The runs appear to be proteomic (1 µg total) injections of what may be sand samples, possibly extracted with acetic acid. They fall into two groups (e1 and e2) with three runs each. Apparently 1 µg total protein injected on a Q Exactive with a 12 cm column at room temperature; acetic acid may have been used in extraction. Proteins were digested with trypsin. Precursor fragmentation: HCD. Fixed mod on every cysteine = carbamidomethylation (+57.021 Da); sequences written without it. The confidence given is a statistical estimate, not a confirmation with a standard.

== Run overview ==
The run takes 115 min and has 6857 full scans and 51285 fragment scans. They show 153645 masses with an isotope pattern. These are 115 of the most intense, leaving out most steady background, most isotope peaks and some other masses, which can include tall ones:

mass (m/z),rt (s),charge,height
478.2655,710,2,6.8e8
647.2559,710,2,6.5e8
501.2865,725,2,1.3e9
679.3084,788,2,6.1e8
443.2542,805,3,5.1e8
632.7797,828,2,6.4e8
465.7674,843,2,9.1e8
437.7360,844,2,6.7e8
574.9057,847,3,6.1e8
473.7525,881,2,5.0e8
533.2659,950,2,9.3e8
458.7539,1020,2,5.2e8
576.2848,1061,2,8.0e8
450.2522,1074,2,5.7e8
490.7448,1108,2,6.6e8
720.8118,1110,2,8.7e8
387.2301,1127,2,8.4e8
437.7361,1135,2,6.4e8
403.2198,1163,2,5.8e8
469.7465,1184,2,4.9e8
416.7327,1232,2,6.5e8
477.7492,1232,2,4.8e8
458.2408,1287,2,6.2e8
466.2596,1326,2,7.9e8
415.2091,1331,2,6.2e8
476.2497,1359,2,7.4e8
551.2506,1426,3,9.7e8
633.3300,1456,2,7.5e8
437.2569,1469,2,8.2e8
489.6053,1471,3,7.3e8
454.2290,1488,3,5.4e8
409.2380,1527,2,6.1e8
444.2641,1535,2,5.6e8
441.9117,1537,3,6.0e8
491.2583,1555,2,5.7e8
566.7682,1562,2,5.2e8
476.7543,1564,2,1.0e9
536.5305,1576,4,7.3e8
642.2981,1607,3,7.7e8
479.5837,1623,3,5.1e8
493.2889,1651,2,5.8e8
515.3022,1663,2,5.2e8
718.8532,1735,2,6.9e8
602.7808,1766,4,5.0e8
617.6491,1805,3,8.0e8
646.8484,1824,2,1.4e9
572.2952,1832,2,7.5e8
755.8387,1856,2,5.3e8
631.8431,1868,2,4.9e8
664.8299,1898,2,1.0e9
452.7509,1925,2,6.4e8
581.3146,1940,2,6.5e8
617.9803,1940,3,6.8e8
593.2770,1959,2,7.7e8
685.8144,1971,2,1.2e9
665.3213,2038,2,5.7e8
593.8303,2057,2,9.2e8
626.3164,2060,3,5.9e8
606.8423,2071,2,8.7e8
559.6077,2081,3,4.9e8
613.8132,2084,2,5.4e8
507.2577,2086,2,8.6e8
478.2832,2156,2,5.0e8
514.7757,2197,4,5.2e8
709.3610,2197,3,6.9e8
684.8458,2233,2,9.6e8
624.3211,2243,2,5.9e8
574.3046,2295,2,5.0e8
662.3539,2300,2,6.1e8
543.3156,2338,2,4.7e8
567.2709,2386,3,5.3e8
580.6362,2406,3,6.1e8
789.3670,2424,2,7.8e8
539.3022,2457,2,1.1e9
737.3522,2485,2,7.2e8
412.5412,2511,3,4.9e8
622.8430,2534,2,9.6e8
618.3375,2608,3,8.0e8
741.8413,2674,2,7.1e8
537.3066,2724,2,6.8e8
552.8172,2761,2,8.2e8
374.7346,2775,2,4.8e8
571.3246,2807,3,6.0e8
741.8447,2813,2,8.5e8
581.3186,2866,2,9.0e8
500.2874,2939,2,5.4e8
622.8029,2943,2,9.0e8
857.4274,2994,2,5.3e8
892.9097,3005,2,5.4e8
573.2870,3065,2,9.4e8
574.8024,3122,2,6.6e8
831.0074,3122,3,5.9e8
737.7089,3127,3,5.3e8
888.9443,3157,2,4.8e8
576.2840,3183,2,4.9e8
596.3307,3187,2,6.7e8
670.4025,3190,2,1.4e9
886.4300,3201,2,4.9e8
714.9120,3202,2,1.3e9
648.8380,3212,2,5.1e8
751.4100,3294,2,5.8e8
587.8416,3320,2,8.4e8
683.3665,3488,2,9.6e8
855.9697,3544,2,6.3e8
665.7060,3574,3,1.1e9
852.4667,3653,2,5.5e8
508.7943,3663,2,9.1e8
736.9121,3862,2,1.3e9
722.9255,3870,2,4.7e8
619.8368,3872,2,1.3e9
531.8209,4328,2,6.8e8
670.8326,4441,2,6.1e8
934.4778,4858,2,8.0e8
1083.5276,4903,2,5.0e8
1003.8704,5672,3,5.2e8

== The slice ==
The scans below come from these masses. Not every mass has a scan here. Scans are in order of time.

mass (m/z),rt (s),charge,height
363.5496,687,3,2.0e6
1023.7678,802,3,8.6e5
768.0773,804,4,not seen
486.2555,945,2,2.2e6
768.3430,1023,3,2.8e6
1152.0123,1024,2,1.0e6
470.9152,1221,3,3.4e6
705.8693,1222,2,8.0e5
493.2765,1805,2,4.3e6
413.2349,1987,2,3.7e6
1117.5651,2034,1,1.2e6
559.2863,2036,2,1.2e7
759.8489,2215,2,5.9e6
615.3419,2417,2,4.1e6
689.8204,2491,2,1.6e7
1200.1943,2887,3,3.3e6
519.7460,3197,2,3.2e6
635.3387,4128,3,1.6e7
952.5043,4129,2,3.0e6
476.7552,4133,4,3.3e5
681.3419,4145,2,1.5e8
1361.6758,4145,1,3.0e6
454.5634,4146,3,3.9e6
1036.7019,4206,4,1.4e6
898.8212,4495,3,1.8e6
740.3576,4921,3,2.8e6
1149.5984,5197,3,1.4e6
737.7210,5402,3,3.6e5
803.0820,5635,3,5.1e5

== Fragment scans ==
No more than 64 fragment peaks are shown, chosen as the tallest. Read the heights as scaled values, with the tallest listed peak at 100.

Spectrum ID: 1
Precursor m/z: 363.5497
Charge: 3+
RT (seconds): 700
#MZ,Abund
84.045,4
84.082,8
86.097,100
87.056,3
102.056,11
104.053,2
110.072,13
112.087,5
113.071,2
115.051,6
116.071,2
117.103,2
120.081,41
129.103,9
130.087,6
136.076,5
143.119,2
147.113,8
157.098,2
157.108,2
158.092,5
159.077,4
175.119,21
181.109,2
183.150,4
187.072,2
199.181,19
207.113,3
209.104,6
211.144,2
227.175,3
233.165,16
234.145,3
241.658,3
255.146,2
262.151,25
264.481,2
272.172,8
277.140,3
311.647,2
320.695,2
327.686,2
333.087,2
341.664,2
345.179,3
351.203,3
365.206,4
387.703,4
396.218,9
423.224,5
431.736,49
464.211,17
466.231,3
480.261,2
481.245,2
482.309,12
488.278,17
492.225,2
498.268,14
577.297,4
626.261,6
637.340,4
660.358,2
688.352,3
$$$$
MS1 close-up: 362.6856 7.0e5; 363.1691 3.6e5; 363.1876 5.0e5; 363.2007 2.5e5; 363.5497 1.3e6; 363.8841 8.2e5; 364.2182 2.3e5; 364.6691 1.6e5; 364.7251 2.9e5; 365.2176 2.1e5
Candidate peptides:
- LIAHRPPER (confidence 98%)
Assignments: 84.045: immonium E-H2O, 86.097: immonium L/I, 102.056: immonium E, 110.072: immonium H, 112.087: immonium R-NH3, 157.108: y(1)-H2O, 158.092: y(1)-NH3, 175.119: y(1), 181.109: AH-CO internal, 199.181: a(2), 209.104: AH internal, 227.175: b(2), 264.481: y(6)(3+), 327.686: y(5)(2+), 365.206: AHR internal, 387.703: y(6)-NH3(2+), 396.218: y(6)(2+), 423.224: y(7)-NH3(2+), 431.736: y(7)(2+), 480.261: y(4)-H2O, 481.245: y(4)-NH3, 488.278: y(8)(2+), 498.268: y(4), 637.340: y(5)-NH3

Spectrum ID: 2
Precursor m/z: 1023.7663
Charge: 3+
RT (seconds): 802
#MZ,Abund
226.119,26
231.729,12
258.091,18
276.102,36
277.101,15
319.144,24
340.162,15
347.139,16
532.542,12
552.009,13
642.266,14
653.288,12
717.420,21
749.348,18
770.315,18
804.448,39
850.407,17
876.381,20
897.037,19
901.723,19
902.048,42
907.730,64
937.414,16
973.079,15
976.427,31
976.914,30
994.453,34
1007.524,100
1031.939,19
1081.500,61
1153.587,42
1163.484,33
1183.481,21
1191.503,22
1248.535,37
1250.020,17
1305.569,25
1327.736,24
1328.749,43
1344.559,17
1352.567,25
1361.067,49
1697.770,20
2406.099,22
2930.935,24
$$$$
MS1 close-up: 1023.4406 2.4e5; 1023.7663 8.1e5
Candidate peptides:
- MSGAPQNGNMQAESSSNASHSGSTSSQSGQR picked at isotope +2 (confidence 80%)
- MSGAPQN(+0.98)GNMQAESSSNASHSGSTSSQSGQR picked at isotope +1 (confidence 5%)
Assignments for the leading candidate: 226.119: GAP internal, 258.091: b(3)-H2O, 276.102: b(3), 319.144: a(4), 340.162: PQN internal, 347.139: b(4), 642.266: PQNGNM internal, 653.288: y(13)(2+), 749.348: y(7), 850.407: y(8), 876.381: y(18)(2+), 976.427: y(20)(2+), 994.453: y(10), 1031.939: y(21)-NH3(2+), 1081.500: y(11), 1191.503: y(24)(2+), 1248.535: y(25)(2+), 1305.569: y(13), 1352.567: y(27)-NH3(2+), 1361.067: y(27)(2+)

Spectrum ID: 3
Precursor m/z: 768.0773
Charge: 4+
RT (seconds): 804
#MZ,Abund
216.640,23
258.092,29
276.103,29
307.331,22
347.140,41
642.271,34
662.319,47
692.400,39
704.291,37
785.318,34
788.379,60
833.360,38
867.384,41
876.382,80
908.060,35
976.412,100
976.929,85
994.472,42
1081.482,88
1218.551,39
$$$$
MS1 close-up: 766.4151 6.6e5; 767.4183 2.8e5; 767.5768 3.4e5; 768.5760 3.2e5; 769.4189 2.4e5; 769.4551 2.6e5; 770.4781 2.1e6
Candidate peptides:
- MSGAPQN(+0.98)GNMQAESSSNASHSGSTSSQSGQR picked at isotope +1 (confidence 45%)
- MSGAPQNGNMQAESSSNASHSGSTSSQSGQR picked at isotope +2 (confidence 25%)
- MSGAPQNGN(+0.98)MQAESSSNASHSGSTSSQSGQR picked at isotope +1 (confidence 10%)
Assignments for the leading candidate: 258.092: b(3)-H2O, 276.103: b(3), 347.140: b(4), 662.319: y(6), 833.360: y(8)-NH3, 867.384: y(18)-H2O(2+), 876.382: y(18)(2+), 908.060: y(27)(3+), 976.412: y(20)(2+), 994.472: y(10), 1081.482: y(11), 1218.551: y(12)

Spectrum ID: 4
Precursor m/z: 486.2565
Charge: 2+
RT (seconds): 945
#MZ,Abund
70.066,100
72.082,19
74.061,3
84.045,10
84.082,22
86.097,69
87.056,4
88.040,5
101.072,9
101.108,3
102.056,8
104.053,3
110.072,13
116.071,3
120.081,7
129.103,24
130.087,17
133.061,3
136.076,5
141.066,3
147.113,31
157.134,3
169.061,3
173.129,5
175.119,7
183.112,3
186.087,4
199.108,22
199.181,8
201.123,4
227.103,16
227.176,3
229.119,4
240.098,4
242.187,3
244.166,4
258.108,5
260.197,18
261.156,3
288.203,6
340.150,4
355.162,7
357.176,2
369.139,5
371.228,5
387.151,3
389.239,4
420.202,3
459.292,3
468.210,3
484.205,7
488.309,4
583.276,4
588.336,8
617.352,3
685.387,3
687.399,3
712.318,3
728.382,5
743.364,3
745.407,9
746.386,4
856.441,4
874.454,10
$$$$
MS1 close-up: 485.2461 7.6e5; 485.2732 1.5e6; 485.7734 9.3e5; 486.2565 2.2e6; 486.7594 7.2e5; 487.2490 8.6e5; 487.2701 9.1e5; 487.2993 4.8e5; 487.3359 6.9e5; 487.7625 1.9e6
Candidate peptides:
- PEQEVELK (confidence 99%)
Assignments: 70.066: immonium P, 72.082: immonium V, 84.045: immonium E-H2O, 84.082: immonium K-NH3, 86.097: immonium L/I, 101.072: immonium Q, 101.108: immonium K, 102.056: immonium E, 129.103: y(1)-H2O, 130.087: y(1)-NH3, 147.113: y(1), 199.108: a(2), 201.123: EV-CO internal, 227.103: b(2), 229.119: EV internal, 240.098: EQ-H2O internal, 242.187: y(2)-H2O, 258.108: EQ internal, 260.197: y(2), 355.162: b(3), 357.176: QEV internal, 369.139: EQE-H2O internal, 371.228: y(3)-H2O, 387.151: EQE internal, 389.239: y(3), 484.205: b(4), 488.309: y(4), 583.276: b(5), 617.352: y(5), 712.318: b(6), 728.382: y(6)-NH3, 745.407: y(6), 856.441: y(7)-H2O, 874.454: y(7)

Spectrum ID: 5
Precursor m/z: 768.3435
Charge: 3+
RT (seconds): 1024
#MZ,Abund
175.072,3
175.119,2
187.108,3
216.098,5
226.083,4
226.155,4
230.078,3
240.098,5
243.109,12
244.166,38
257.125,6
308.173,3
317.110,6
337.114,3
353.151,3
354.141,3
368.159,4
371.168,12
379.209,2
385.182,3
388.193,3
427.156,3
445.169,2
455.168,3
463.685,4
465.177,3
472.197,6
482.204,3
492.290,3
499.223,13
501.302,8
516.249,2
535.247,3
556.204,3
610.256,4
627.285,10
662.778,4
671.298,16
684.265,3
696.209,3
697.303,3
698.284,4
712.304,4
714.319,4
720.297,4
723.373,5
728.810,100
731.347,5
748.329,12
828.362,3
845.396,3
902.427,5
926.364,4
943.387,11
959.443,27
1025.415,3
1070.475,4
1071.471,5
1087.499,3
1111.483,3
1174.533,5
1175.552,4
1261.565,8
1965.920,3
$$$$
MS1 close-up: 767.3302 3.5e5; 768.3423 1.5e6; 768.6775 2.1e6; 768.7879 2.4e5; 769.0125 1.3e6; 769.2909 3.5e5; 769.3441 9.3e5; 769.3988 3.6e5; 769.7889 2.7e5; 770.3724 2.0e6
Candidate peptides:
- NQQQQSNDVSSQGGNDDGSIPK (confidence 99%)
Assignments: 175.072: SS internal, 187.108: VS internal, 216.098: QS internal, 226.083: b(2)-NH3, 226.155: y(2)-H2O, 230.078: ND internal, 243.109: b(2), 244.166: y(2), 257.125: QQ internal, 317.110: SND internal, 354.141: b(3)-NH3, 371.168: b(3), 385.182: QQQ internal, 445.169: QSND internal, 482.204: b(4)-NH3, 499.223: b(4), 501.302: y(5), 535.247: y(11)-H2O(2+), 610.256: b(5)-NH3, 627.285: b(5), 714.319: b(6), 828.362: b(7), 845.396: y(8), 902.427: y(9), 926.364: b(8)-NH3, 943.387: b(8), 959.443: y(10), 1070.475: y(11)-NH3, 1071.471: y(11)-NH3+i, 1087.499: y(11), 1111.483: b(10)-H2O, 1174.533: y(12), 1261.565: y(13)

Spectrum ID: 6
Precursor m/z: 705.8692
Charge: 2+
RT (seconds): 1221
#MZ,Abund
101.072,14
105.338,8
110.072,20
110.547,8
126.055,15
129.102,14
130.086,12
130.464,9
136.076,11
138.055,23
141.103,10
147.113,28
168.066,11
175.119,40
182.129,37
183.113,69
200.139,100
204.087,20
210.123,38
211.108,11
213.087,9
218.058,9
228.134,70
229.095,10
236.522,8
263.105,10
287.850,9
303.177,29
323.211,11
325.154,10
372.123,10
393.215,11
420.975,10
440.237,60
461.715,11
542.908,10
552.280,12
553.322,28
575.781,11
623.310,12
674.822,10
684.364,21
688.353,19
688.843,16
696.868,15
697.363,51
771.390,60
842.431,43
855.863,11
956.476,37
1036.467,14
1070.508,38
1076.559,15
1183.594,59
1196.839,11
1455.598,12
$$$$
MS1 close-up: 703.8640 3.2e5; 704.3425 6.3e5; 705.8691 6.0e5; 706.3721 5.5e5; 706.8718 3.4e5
Candidate peptides:
- QVLNNASMIHQR (confidence 99%)
Assignments: 101.072: a(1), 110.072: immonium H, 175.119: y(1), 200.139: a(2), 210.123: b(2)-H2O, 211.108: b(2)-NH3, 228.134: b(2), 229.095: NN internal, 303.177: y(2), 323.211: b(3)-H2O, 440.237: y(3), 552.280: b(5)-NH3, 553.322: y(4), 623.310: b(6)-NH3, 684.364: y(5), 696.868: precursor-H2O(2+), 771.390: y(6), 842.431: y(7), 956.476: y(8), 1070.508: y(9), 1183.594: y(10)

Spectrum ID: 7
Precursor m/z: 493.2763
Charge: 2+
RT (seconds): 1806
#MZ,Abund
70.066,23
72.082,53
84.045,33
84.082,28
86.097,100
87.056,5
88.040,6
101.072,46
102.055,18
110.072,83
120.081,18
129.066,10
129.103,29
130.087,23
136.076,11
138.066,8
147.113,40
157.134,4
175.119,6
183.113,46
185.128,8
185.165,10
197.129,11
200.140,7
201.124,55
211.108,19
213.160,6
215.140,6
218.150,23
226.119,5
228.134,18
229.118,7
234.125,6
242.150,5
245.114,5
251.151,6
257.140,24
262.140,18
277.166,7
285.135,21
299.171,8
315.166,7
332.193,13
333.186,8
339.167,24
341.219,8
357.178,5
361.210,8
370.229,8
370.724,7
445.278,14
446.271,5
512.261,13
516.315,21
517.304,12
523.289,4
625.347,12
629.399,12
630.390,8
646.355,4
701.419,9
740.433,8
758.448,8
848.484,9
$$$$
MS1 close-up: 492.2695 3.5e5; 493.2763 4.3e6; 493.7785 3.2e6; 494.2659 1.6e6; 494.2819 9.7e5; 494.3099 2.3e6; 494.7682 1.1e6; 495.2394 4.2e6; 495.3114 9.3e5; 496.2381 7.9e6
Candidate peptides:
- HFGGLLVDK (confidence 99%)
Assignments: 72.082: immonium V, 84.082: immonium K-NH3, 86.097: immonium L/I, 88.040: immonium D, 110.072: immonium H, 120.081: immonium F, 129.103: y(1)-H2O, 130.087: y(1)-NH3, 147.113: y(1), 228.134: GGL internal, 245.114: y(2)-NH3, 257.140: a(2), 262.140: y(2), 285.135: b(2), 341.219: GGLL internal, 361.210: y(3), 512.261: b(5), 625.347: b(6), 701.419: y(7), 848.484: y(8)

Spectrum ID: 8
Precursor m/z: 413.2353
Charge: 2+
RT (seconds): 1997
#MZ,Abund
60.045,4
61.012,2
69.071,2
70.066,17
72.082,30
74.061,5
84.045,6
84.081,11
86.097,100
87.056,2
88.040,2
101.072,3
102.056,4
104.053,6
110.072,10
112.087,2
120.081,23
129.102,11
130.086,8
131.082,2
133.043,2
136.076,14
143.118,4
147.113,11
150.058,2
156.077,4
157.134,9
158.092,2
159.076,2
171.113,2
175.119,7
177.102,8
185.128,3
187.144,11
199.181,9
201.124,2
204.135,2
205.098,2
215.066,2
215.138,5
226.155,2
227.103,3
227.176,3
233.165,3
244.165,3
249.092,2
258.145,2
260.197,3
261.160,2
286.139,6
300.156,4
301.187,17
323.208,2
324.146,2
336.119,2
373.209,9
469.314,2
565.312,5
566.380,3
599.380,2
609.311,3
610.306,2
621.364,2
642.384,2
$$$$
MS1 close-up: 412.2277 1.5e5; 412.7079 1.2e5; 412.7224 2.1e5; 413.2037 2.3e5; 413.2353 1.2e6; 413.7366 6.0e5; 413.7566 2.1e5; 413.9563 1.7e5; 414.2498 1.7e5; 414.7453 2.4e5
Candidate peptides:
- LFAYVGR (confidence 40%)
Assignments: 72.082: immonium V, 86.097: immonium L/I, 112.087: immonium R-NH3, 120.081: immonium F, 136.076: immonium Y, 158.092: y(1)-NH3, 175.119: y(1), 233.165: a(2), 261.160: b(2), 565.312: y(5)

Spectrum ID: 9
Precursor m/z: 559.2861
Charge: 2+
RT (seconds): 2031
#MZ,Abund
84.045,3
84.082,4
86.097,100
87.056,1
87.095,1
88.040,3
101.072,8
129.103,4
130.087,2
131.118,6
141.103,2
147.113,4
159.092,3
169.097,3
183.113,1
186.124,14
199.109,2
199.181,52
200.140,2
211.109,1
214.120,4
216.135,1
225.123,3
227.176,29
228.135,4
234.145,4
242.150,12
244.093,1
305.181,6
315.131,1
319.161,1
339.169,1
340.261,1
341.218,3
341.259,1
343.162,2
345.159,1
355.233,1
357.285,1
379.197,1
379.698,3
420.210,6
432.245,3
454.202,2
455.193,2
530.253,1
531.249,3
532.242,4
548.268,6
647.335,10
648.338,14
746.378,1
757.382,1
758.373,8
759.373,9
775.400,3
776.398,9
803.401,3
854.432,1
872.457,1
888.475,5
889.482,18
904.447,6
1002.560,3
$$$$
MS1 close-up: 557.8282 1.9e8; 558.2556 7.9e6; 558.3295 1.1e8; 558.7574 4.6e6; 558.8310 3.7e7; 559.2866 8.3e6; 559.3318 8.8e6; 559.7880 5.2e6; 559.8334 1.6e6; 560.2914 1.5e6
Candidate peptides:
- NVTGWQLGDK (confidence 99%)
Assignments: 84.045: immonium Q-NH3, 84.082: immonium K-NH3, 86.097: immonium L/I, 87.056: a(1), 88.040: immonium D, 101.072: immonium Q, 129.103: y(1)-H2O, 130.087: y(1)-NH3, 147.113: y(1), 159.092: immonium W, 186.124: a(2), 214.120: b(2), 319.161: y(3), 432.245: y(4), 746.378: y(6), 803.401: y(7), 904.447: y(8)
Further peaks fit a co-eluting peptide: LLLQVQDASK/2 at m/z 557.83, with 227.176: b(2), 234.145: y(2), 305.181: y(3), 340.261: b(3), 420.210: y(4), 548.268: y(5), 647.335: y(6), 888.475: y(8)

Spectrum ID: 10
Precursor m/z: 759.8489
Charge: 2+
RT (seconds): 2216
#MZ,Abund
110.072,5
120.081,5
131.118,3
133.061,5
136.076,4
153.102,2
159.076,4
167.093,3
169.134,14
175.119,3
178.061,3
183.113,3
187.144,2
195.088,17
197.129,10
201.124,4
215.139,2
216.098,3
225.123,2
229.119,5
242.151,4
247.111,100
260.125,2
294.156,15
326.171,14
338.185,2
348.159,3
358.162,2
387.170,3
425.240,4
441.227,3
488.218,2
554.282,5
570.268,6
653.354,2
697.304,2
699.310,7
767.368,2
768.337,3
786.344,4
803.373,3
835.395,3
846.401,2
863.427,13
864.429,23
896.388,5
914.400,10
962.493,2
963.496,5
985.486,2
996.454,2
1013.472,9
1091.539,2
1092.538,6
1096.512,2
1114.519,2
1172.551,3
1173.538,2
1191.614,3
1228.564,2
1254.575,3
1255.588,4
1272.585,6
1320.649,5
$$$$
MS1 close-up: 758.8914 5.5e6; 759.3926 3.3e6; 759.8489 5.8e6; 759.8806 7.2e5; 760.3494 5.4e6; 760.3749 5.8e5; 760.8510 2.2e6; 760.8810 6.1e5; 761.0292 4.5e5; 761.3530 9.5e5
Candidate peptides:
- GHVFEESQVTGTPM (confidence 99%)
Assignments: 110.072: immonium H, 120.081: immonium F, 159.076: TG internal, 167.093: a(2), 183.113: VT-H2O internal, 195.088: b(2), 201.124: VT internal, 216.098: SQ internal, 247.111: y(2), 260.125: TGT internal, 294.156: b(3), 348.159: y(3), 387.170: y(4)-H2O, 441.227: b(4), 488.218: y(5)-H2O, 570.268: b(5), 699.310: b(6), 768.337: b(7)-H2O, 786.344: b(7), 896.388: b(8)-H2O, 914.400: b(8), 1013.472: b(9), 1096.512: b(10)-H2O, 1114.519: b(10), 1254.575: b(12)-H2O, 1255.588: b(12)-H2O+i, 1272.585: b(12)

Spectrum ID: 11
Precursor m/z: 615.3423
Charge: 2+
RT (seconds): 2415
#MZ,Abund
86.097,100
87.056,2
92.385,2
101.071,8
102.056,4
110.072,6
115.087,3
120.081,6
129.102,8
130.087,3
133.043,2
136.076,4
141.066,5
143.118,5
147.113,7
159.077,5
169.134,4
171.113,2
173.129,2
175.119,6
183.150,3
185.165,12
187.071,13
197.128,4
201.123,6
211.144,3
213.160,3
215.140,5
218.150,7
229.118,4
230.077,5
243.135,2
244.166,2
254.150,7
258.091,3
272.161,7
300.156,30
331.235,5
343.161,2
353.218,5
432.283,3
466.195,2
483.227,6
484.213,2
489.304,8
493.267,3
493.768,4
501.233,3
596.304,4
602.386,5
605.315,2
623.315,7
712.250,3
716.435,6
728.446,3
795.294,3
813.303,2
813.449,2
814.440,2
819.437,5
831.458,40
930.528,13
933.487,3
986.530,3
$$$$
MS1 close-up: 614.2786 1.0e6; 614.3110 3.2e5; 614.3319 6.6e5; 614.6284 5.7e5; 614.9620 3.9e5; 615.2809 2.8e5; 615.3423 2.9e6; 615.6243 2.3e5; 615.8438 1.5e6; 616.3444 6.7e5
Candidate peptides: unassigned

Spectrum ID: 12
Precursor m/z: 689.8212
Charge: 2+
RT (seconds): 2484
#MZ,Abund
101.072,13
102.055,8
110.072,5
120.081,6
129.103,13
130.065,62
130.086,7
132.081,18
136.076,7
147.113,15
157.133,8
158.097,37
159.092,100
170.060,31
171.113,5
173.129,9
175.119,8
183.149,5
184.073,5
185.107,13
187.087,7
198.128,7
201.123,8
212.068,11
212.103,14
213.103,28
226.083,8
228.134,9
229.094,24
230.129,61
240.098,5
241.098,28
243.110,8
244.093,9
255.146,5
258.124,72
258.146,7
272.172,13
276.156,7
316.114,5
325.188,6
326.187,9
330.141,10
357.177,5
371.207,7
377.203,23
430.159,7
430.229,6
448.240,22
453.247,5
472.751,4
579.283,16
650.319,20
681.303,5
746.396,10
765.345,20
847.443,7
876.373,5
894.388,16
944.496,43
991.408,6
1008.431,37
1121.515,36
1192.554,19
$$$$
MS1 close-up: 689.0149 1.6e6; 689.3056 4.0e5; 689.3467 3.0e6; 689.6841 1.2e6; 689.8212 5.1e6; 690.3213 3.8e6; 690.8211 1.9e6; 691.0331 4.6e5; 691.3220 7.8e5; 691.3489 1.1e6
Candidate peptides:
- WALNEDAMATEK (confidence 99%)
Assignments: 102.055: immonium E, 129.103: y(1)-H2O, 130.086: y(1)-NH3, 147.113: y(1), 159.092: immonium W, 226.083: NE-H2O internal, 228.134: LN internal, 230.129: a(2), 244.093: NE internal, 258.124: b(2), 258.146: y(2)-H2O, 276.156: y(2), 316.114: EDA internal, 357.177: LNE internal, 371.207: b(3), 377.203: y(3), 430.159: NEDA internal, 430.229: y(4)-H2O, 448.240: y(4), 579.283: y(5), 650.319: y(6), 681.303: precursor-NH3(2+), 765.345: y(7), 876.373: y(8)-H2O, 894.388: y(8), 991.408: y(9)-NH3, 1008.431: y(9), 1121.515: y(10), 1192.554: y(11)

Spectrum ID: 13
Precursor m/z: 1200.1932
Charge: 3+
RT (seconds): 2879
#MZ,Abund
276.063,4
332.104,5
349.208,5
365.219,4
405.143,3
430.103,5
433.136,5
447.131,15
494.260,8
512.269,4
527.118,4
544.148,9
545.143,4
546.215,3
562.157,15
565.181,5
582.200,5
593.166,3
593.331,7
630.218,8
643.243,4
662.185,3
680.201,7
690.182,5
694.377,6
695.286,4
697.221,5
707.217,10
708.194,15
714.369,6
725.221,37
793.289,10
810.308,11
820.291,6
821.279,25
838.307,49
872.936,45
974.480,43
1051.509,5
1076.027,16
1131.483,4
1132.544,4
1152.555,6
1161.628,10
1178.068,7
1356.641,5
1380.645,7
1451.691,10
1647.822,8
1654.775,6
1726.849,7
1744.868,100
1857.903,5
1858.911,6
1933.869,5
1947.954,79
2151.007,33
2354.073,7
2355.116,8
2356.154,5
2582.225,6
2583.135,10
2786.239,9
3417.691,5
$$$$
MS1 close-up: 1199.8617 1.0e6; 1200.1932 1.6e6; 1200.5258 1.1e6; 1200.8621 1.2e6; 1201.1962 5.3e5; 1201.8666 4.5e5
Candidate peptides: no confident match

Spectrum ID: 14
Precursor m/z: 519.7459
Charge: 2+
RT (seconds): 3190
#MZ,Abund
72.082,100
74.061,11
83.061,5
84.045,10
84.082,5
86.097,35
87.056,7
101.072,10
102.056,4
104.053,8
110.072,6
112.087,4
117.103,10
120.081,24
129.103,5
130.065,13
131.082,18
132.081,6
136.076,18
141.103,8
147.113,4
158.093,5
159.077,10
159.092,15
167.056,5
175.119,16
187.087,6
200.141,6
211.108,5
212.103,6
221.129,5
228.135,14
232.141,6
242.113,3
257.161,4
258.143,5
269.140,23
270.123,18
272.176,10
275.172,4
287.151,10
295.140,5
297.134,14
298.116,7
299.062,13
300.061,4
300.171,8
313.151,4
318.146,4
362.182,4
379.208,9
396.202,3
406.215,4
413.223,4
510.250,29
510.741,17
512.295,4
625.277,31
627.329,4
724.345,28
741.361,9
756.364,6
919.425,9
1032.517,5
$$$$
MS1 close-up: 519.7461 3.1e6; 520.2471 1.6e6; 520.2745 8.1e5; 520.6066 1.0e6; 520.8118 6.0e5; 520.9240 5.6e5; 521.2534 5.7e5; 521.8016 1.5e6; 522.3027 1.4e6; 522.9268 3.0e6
Candidate peptides:
- QWVDMFGR (confidence 99%)
Assignments: 72.082: immonium V, 84.045: immonium Q-NH3, 101.072: a(1), 104.053: immonium M, 112.087: immonium R-NH3, 120.081: immonium F, 158.093: y(1)-NH3, 159.092: immonium W, 175.119: y(1), 232.141: y(2), 287.151: a(2), 297.134: b(2)-H2O, 298.116: b(2)-NH3, 362.182: y(3)-NH3, 379.208: y(3), 396.202: b(3)-H2O, 510.250: y(4), 510.741: precursor-H2O(2+), 625.277: y(5), 724.345: y(6)
Further peaks fit a co-eluting peptide: VQIWLYEDVTHR/3 at m/z 520.27, with 228.135: b(2), 413.223: y(3), 512.295: y(4), 756.364: y(6), 919.425: y(7), 1032.517: y(8)

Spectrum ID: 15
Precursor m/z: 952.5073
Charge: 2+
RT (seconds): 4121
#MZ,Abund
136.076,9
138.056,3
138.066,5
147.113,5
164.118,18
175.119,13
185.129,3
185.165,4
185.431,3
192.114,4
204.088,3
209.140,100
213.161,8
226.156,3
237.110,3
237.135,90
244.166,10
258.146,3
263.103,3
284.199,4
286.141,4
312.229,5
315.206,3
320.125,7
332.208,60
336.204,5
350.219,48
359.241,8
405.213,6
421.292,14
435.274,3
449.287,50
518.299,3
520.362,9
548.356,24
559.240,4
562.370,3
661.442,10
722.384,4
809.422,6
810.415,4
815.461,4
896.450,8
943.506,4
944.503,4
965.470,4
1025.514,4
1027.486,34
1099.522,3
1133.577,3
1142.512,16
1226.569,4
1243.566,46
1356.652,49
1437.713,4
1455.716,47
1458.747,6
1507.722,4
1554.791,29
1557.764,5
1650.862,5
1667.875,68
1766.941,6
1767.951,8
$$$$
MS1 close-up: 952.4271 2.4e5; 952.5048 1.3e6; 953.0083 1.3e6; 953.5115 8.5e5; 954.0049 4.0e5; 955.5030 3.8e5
Candidate peptides:
- HVLVVLTDMSSYAEALR (confidence 99%)
Assignments: 136.076: immonium Y, 175.119: y(1), 185.129: AL internal, 185.165: VL-CO internal, 209.140: a(2), 213.161: VL internal, 237.135: b(2), 312.229: VLV internal, 332.208: b(3)-H2O, 350.219: b(3), 359.241: y(3), 421.292: a(4), 449.287: b(4), 520.362: a(5), 548.356: b(5), 661.442: b(6), 722.384: y(6), 809.422: y(7), 896.450: y(8), 943.506: precursor-H2O(2+), 1027.486: y(9), 1142.512: y(10), 1243.566: y(11), 1356.652: y(12), 1437.713: y(13)-H2O, 1455.716: y(13), 1554.791: y(14), 1667.875: y(15), 1766.941: y(16), 1767.951: y(16)+i

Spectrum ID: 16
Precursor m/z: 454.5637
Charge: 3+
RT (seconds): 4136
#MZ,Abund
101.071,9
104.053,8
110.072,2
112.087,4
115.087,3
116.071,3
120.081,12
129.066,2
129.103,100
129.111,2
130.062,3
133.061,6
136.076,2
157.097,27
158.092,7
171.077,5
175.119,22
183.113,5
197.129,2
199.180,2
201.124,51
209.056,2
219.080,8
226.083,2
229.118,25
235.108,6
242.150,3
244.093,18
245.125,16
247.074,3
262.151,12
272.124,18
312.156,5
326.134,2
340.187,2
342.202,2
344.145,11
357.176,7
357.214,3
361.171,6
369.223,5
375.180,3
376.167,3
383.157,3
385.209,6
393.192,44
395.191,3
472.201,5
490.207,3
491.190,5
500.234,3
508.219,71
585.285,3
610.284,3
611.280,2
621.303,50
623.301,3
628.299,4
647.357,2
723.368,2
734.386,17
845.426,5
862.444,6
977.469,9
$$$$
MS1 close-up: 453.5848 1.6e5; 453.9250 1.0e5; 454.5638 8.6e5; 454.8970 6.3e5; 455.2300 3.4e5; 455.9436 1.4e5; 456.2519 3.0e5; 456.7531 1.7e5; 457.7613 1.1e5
Candidate peptides:
- GVDLDQLLDMSR (confidence 99%)
Assignments: 101.071: immonium Q, 104.053: immonium M, 112.087: immonium R-NH3, 129.103: a(2), 157.097: b(2), 158.092: y(1)-NH3, 175.119: y(1), 201.124: DL-CO internal, 219.080: MS internal, 229.118: DL internal, 242.150: QL internal, 244.093: DQ internal, 245.125: y(2)-NH3, 247.074: DM internal, 262.151: y(2), 272.124: b(3), 342.202: LLD internal, 344.145: DLD internal, 357.176: LDQ internal, 357.214: a(4), 375.180: y(3)-H2O, 376.167: y(3)-NH3, 385.209: b(4), 393.192: y(3), 472.201: DLDQ internal, 490.207: y(4)-H2O, 491.190: y(4)-NH3, 500.234: b(5), 508.219: y(4), 610.284: b(6)-H2O, 621.303: y(5), 628.299: b(6), 723.368: b(7)-H2O, 734.386: y(6), 845.426: y(7)-NH3, 862.444: y(7), 977.469: y(8)

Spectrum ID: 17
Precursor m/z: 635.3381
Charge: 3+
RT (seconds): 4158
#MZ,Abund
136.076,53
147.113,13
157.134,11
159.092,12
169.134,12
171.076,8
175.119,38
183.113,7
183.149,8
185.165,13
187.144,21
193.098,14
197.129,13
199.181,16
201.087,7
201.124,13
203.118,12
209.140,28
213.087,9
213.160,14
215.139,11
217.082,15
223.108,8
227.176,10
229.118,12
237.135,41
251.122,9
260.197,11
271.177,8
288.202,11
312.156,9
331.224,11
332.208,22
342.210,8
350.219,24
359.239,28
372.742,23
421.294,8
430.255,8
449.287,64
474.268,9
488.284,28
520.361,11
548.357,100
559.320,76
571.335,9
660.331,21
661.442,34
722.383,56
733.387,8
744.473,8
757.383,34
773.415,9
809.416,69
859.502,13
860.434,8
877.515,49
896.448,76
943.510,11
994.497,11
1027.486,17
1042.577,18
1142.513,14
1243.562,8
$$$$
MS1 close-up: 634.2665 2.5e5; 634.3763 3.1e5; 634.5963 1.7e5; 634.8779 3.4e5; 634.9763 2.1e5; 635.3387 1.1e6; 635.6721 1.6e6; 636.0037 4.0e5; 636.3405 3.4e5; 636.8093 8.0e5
Same neutral mass as scan 15, in a different charge state. Shared peaks include that scan's y(1), y(3), y(6), y(7), y(8), y(9), y(10) and y(11).
Candidate peptides:
- HVLVVLTDMSSYAEALR (confidence 99%)
Assignments: 136.076: immonium Y, 175.119: y(1), 185.165: VL-CO internal, 187.144: LT-CO internal, 197.129: LT-H2O internal, 201.087: AE internal, 209.140: a(2), 213.160: VL internal, 215.139: LT internal, 217.082: TD internal, 237.135: b(2), 271.177: y(2)-NH3, 288.202: y(2), 331.224: b(6)(2+), 332.208: b(3)-H2O, 342.210: y(3)-NH3, 350.219: b(3), 359.239: y(3), 372.742: b(7)-H2O(2+), 421.294: a(4), 430.255: b(8)-H2O(2+), 449.287: b(4), 488.284: y(4), 520.361: a(5), 548.357: b(5), 559.320: y(5), 661.442: b(6), 722.383: y(6), 744.473: b(7)-H2O, 809.416: y(7), 859.502: b(8)-H2O, 877.515: b(8), 896.448: y(8), 1027.486: y(9), 1142.513: y(10), 1243.562: y(11)

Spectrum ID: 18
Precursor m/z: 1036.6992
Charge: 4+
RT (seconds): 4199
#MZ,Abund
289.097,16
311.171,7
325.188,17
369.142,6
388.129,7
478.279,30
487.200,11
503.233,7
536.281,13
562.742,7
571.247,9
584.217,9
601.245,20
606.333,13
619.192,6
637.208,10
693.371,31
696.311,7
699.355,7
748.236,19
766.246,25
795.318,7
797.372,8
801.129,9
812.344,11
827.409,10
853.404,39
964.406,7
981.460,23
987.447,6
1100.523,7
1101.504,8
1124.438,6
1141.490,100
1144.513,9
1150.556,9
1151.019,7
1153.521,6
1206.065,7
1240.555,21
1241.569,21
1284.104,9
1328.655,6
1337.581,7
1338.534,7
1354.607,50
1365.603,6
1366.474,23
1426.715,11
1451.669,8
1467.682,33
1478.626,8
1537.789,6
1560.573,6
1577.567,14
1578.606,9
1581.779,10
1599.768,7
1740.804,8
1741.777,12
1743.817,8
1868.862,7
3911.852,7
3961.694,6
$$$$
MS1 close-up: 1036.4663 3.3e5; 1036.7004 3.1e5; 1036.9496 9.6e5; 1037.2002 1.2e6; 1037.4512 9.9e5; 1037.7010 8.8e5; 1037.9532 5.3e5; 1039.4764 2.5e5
Candidate peptides:
- SCGTACEPTCQNPNPQVCTLQCILNVCQCSQGFVR (confidence 90%)
Assignments: 289.097: CQ internal, 325.188: PQV internal, 388.129: b(4)-H2O, 478.279: y(4), 487.200: PTCQ internal, 503.233: CTLQ internal, 536.281: PNPQV internal, 562.742: y(9)-NH3(2+), 571.247: y(9)(2+), 601.245: PTCQN internal, 606.333: y(5), 619.192: b(6)-H2O, 637.208: b(6), 693.371: y(6), 696.311: PNPQVC internal, 699.355: PQVCTL internal, 748.236: b(7)-H2O, 766.246: b(7), 853.404: y(7), 981.460: y(8), 1141.490: y(9), 1240.555: y(10), 1241.569: y(10)+i, 1284.104: y(21)(2+), 1337.581: y(11)-NH3, 1354.607: y(11), 1366.474: b(12), 1467.682: y(12), 1560.573: b(14)-NH3, 1577.567: b(14), 1740.804: y(14), 1868.862: y(15)

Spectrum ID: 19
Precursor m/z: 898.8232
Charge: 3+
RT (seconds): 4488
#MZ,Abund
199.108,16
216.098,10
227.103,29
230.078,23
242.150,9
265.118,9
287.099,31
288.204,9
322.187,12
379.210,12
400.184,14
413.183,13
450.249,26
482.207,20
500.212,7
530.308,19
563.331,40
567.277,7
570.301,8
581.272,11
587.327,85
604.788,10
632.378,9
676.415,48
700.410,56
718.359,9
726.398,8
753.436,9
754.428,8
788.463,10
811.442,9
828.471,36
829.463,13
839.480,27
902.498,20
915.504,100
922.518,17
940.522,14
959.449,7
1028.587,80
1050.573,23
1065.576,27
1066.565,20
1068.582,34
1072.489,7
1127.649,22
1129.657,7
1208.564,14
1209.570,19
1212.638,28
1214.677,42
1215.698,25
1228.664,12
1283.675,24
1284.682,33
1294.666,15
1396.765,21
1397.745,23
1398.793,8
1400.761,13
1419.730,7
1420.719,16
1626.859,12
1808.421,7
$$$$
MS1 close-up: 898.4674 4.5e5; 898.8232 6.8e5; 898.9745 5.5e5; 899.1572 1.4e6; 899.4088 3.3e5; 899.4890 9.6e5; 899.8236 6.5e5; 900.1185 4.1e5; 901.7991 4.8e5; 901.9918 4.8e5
Candidate peptides:
- ALHQIIYTQPEWSVLSQIGNQLR (confidence 99%)
Assignments: 199.108: PE-CO internal, 216.098: SQ internal, 227.103: PE internal, 242.150: QI internal, 265.118: YT internal, 288.204: y(2), 322.187: b(3), 379.210: LHQ internal, 413.183: PEW internal, 450.249: b(4), 500.212: PEWS internal, 530.308: y(4), 563.331: b(5), 570.301: y(5)-NH3, 587.327: y(5), 676.415: b(6), 700.410: y(6), 811.442: y(7)-NH3, 828.471: y(7), 839.480: b(7), 915.504: y(8), 922.518: b(8)-H2O, 940.522: b(8), 1028.587: y(9), 1050.573: b(9)-H2O, 1066.565: y(18)(2+), 1068.582: b(9), 1127.649: y(10), 1214.677: y(11), 1294.666: b(11), 1400.761: y(12), 1626.859: y(14)

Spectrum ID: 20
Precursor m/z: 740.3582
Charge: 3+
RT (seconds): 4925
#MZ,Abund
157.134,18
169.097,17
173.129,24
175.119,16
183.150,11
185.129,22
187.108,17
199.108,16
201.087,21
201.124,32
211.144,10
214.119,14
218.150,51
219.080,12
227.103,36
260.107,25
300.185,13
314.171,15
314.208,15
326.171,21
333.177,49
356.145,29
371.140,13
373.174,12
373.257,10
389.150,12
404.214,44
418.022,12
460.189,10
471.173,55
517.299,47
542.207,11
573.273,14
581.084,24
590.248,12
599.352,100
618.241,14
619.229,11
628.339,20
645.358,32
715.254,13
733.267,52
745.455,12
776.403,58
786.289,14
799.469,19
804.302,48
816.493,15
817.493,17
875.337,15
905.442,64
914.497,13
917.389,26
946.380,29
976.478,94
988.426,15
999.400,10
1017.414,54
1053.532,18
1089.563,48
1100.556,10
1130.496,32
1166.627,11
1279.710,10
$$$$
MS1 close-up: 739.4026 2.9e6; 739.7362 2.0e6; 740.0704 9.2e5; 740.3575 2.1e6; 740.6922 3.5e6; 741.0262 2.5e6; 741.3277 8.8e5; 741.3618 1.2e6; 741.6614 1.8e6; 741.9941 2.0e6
Candidate peptides:
- AAAPEEDFDAILAEMQLADAK (confidence 99%)
Assignments: 157.134: AI-CO internal, 169.097: AP internal, 185.129: AI internal, 199.108: PE-CO internal, 201.087: AE internal, 201.124: y(2)-NH3, 214.119: b(3), 218.150: y(2), 227.103: PE internal, 260.107: MQ internal, 314.171: LAE internal, 333.177: y(3), 356.145: PEE internal, 371.140: EMQ-H2O internal, 389.150: EMQ internal, 404.214: y(4), 460.189: AEMQ internal, 471.173: PEED internal, 517.299: y(5), 618.241: PEEDF internal, 645.358: y(6), 733.267: PEEDFD internal, 776.403: y(7), 905.442: y(8), 946.380: b(9), 976.478: y(9), 999.400: b(10)-H2O, 1017.414: b(10), 1089.563: y(10), 1130.496: b(11)

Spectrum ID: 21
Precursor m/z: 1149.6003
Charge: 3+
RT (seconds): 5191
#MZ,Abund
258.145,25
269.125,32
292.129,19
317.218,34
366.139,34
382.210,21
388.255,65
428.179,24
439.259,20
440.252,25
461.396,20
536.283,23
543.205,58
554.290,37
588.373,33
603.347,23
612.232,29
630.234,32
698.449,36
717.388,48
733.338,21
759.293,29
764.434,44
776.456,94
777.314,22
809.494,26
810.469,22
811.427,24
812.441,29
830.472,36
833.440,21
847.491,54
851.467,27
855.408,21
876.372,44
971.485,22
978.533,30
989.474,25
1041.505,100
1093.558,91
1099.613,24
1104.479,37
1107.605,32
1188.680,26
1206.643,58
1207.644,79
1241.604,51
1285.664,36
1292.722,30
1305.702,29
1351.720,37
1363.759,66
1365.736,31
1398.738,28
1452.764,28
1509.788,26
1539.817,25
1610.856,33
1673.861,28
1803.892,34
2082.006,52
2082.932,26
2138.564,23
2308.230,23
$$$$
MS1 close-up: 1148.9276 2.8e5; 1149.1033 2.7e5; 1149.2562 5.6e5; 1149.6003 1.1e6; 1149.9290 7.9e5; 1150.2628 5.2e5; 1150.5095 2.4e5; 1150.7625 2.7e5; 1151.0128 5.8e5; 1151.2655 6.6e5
Candidate peptides:
- SAVPALGTNPISLAAPGTGDDSFVLDMASTTVAIGK picked at isotope +2 (confidence 90%)
Assignments: 258.145: b(3), 317.218: y(3), 388.255: y(4), 428.179: PGTGD internal, 440.252: PALGT internal, 543.205: PGTGDD internal, 554.290: PALGTN internal, 588.373: y(6), 776.456: y(8), 811.427: b(9), 830.472: y(9)-NH3, 847.491: y(9), 978.533: y(10), 1041.505: y(21)(2+), 1093.558: y(11), 1206.643: y(12), 1207.644: y(12)+i, 1292.722: b(14), 1305.702: y(13), 1363.759: b(15), 1452.764: y(14), 1539.817: y(15), 2082.006: y(21)

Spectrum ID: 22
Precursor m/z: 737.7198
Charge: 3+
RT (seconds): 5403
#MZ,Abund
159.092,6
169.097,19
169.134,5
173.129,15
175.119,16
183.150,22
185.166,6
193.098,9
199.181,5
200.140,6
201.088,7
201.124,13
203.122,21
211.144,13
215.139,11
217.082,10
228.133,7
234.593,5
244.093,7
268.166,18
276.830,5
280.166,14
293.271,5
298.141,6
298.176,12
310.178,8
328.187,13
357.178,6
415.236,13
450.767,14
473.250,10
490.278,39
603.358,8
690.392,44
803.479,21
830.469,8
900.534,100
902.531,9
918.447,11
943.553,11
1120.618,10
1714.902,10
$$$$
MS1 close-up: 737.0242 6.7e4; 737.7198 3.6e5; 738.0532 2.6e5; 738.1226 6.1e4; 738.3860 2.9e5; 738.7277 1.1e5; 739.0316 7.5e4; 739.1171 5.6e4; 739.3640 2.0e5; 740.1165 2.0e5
Candidate peptides:
- MVPAVFIDSMGYPLSLPAFR (confidence 90%)
Assignments: 169.097: PA internal, 173.129: LS-CO internal, 175.119: y(1), 183.150: PL-CO internal, 201.124: LS internal, 203.122: a(2), 211.144: PL internal, 268.166: VPA internal, 280.166: PLS-H2O internal, 298.176: PLS internal, 415.236: PAVF internal, 450.767: y(8)(2+), 473.250: y(4)-NH3, 490.278: y(4), 603.358: y(5), 690.392: y(6), 803.479: y(7), 900.534: y(8), 1120.618: y(10)

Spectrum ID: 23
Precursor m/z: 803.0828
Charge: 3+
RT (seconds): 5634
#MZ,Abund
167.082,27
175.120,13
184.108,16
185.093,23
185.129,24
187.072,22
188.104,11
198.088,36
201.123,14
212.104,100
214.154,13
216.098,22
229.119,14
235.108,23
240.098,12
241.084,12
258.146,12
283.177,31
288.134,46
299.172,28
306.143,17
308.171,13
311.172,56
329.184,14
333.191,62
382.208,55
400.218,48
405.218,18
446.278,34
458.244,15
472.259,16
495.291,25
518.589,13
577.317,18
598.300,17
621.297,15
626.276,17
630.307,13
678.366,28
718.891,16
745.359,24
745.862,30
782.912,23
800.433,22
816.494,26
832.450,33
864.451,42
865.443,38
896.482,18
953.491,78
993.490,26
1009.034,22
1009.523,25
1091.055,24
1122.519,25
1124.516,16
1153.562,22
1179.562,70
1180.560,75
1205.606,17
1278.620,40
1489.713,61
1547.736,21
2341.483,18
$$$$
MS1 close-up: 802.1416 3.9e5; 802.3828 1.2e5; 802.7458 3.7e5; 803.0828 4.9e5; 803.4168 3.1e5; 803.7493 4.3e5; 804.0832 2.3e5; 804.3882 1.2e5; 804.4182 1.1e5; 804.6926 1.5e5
Candidate peptides:
- AINTIASFVPNVGEEWTMLWK picked at isotope +1 (confidence 99%)
Assignments: 185.129: b(2), 288.134: ASF-H2O internal, 299.172: b(3), 306.143: ASF internal, 311.172: VPN internal, 329.184: INT internal, 333.191: y(2), 382.208: b(4)-H2O, 400.218: b(4), 446.278: y(3), 458.244: FVPN internal, 495.291: b(5)-H2O, 577.317: y(4), 626.276: PNVGEE internal, 678.366: y(5), 745.359: y(12)(2+), 745.862: y(12)(2+)+i, 800.433: b(8)-H2O, 864.451: y(6), 993.490: y(7), 1122.519: y(8), 1179.562: y(9), 1180.560: y(9)+i, 1278.620: y(10), 1489.713: y(12)

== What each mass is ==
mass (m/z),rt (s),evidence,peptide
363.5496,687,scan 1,LIAHRPPER
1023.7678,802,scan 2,MSGAPQNGNMQAESSSNASHSGSTSSQSGQR picked at isotope +2 (uncertain)
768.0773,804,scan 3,MSGAPQN(+0.98)GNMQAESSSNASHSGSTSSQSGQR picked at isotope +1 (only a guess)
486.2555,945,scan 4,PEQEVELK
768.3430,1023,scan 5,NQQQQSNDVSSQGGNDDGSIPK
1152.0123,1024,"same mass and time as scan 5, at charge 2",NQQQQSNDVSSQGGNDDGSIPK
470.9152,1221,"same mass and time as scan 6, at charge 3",QVLNNASMIHQR
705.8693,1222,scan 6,QVLNNASMIHQR
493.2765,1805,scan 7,HFGGLLVDK
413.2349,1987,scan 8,LFAYVGR (only a guess)
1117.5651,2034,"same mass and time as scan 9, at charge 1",NVTGWQLGDK
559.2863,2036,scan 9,NVTGWQLGDK
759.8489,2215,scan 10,GHVFEESQVTGTPM
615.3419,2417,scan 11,unlabelled
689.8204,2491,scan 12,WALNEDAMATEK
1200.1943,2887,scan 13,unlabelled
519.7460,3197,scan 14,QWVDMFGR
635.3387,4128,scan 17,HVLVVLTDMSSYAEALR
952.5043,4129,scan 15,HVLVVLTDMSSYAEALR
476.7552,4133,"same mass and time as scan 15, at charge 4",HVLVVLTDMSSYAEALR
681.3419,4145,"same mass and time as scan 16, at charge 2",GVDLDQLLDMSR
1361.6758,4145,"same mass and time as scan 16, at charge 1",GVDLDQLLDMSR
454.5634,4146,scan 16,GVDLDQLLDMSR
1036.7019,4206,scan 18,SCGTACEPTCQNPNPQVCTLQCILNVCQCSQGFVR
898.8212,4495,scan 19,ALHQIIYTQPEWSVLSQIGNQLR
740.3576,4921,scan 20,AAAPEEDFDAILAEMQLADAK
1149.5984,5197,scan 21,SAVPALGTNPISLAAPGTGDDSFVLDMASTTVAIGK picked at isotope +2
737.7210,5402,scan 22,MVPAVFIDSMGYPLSLPAFR
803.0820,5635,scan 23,AINTIASFVPNVGEEWTMLWK picked at isotope +1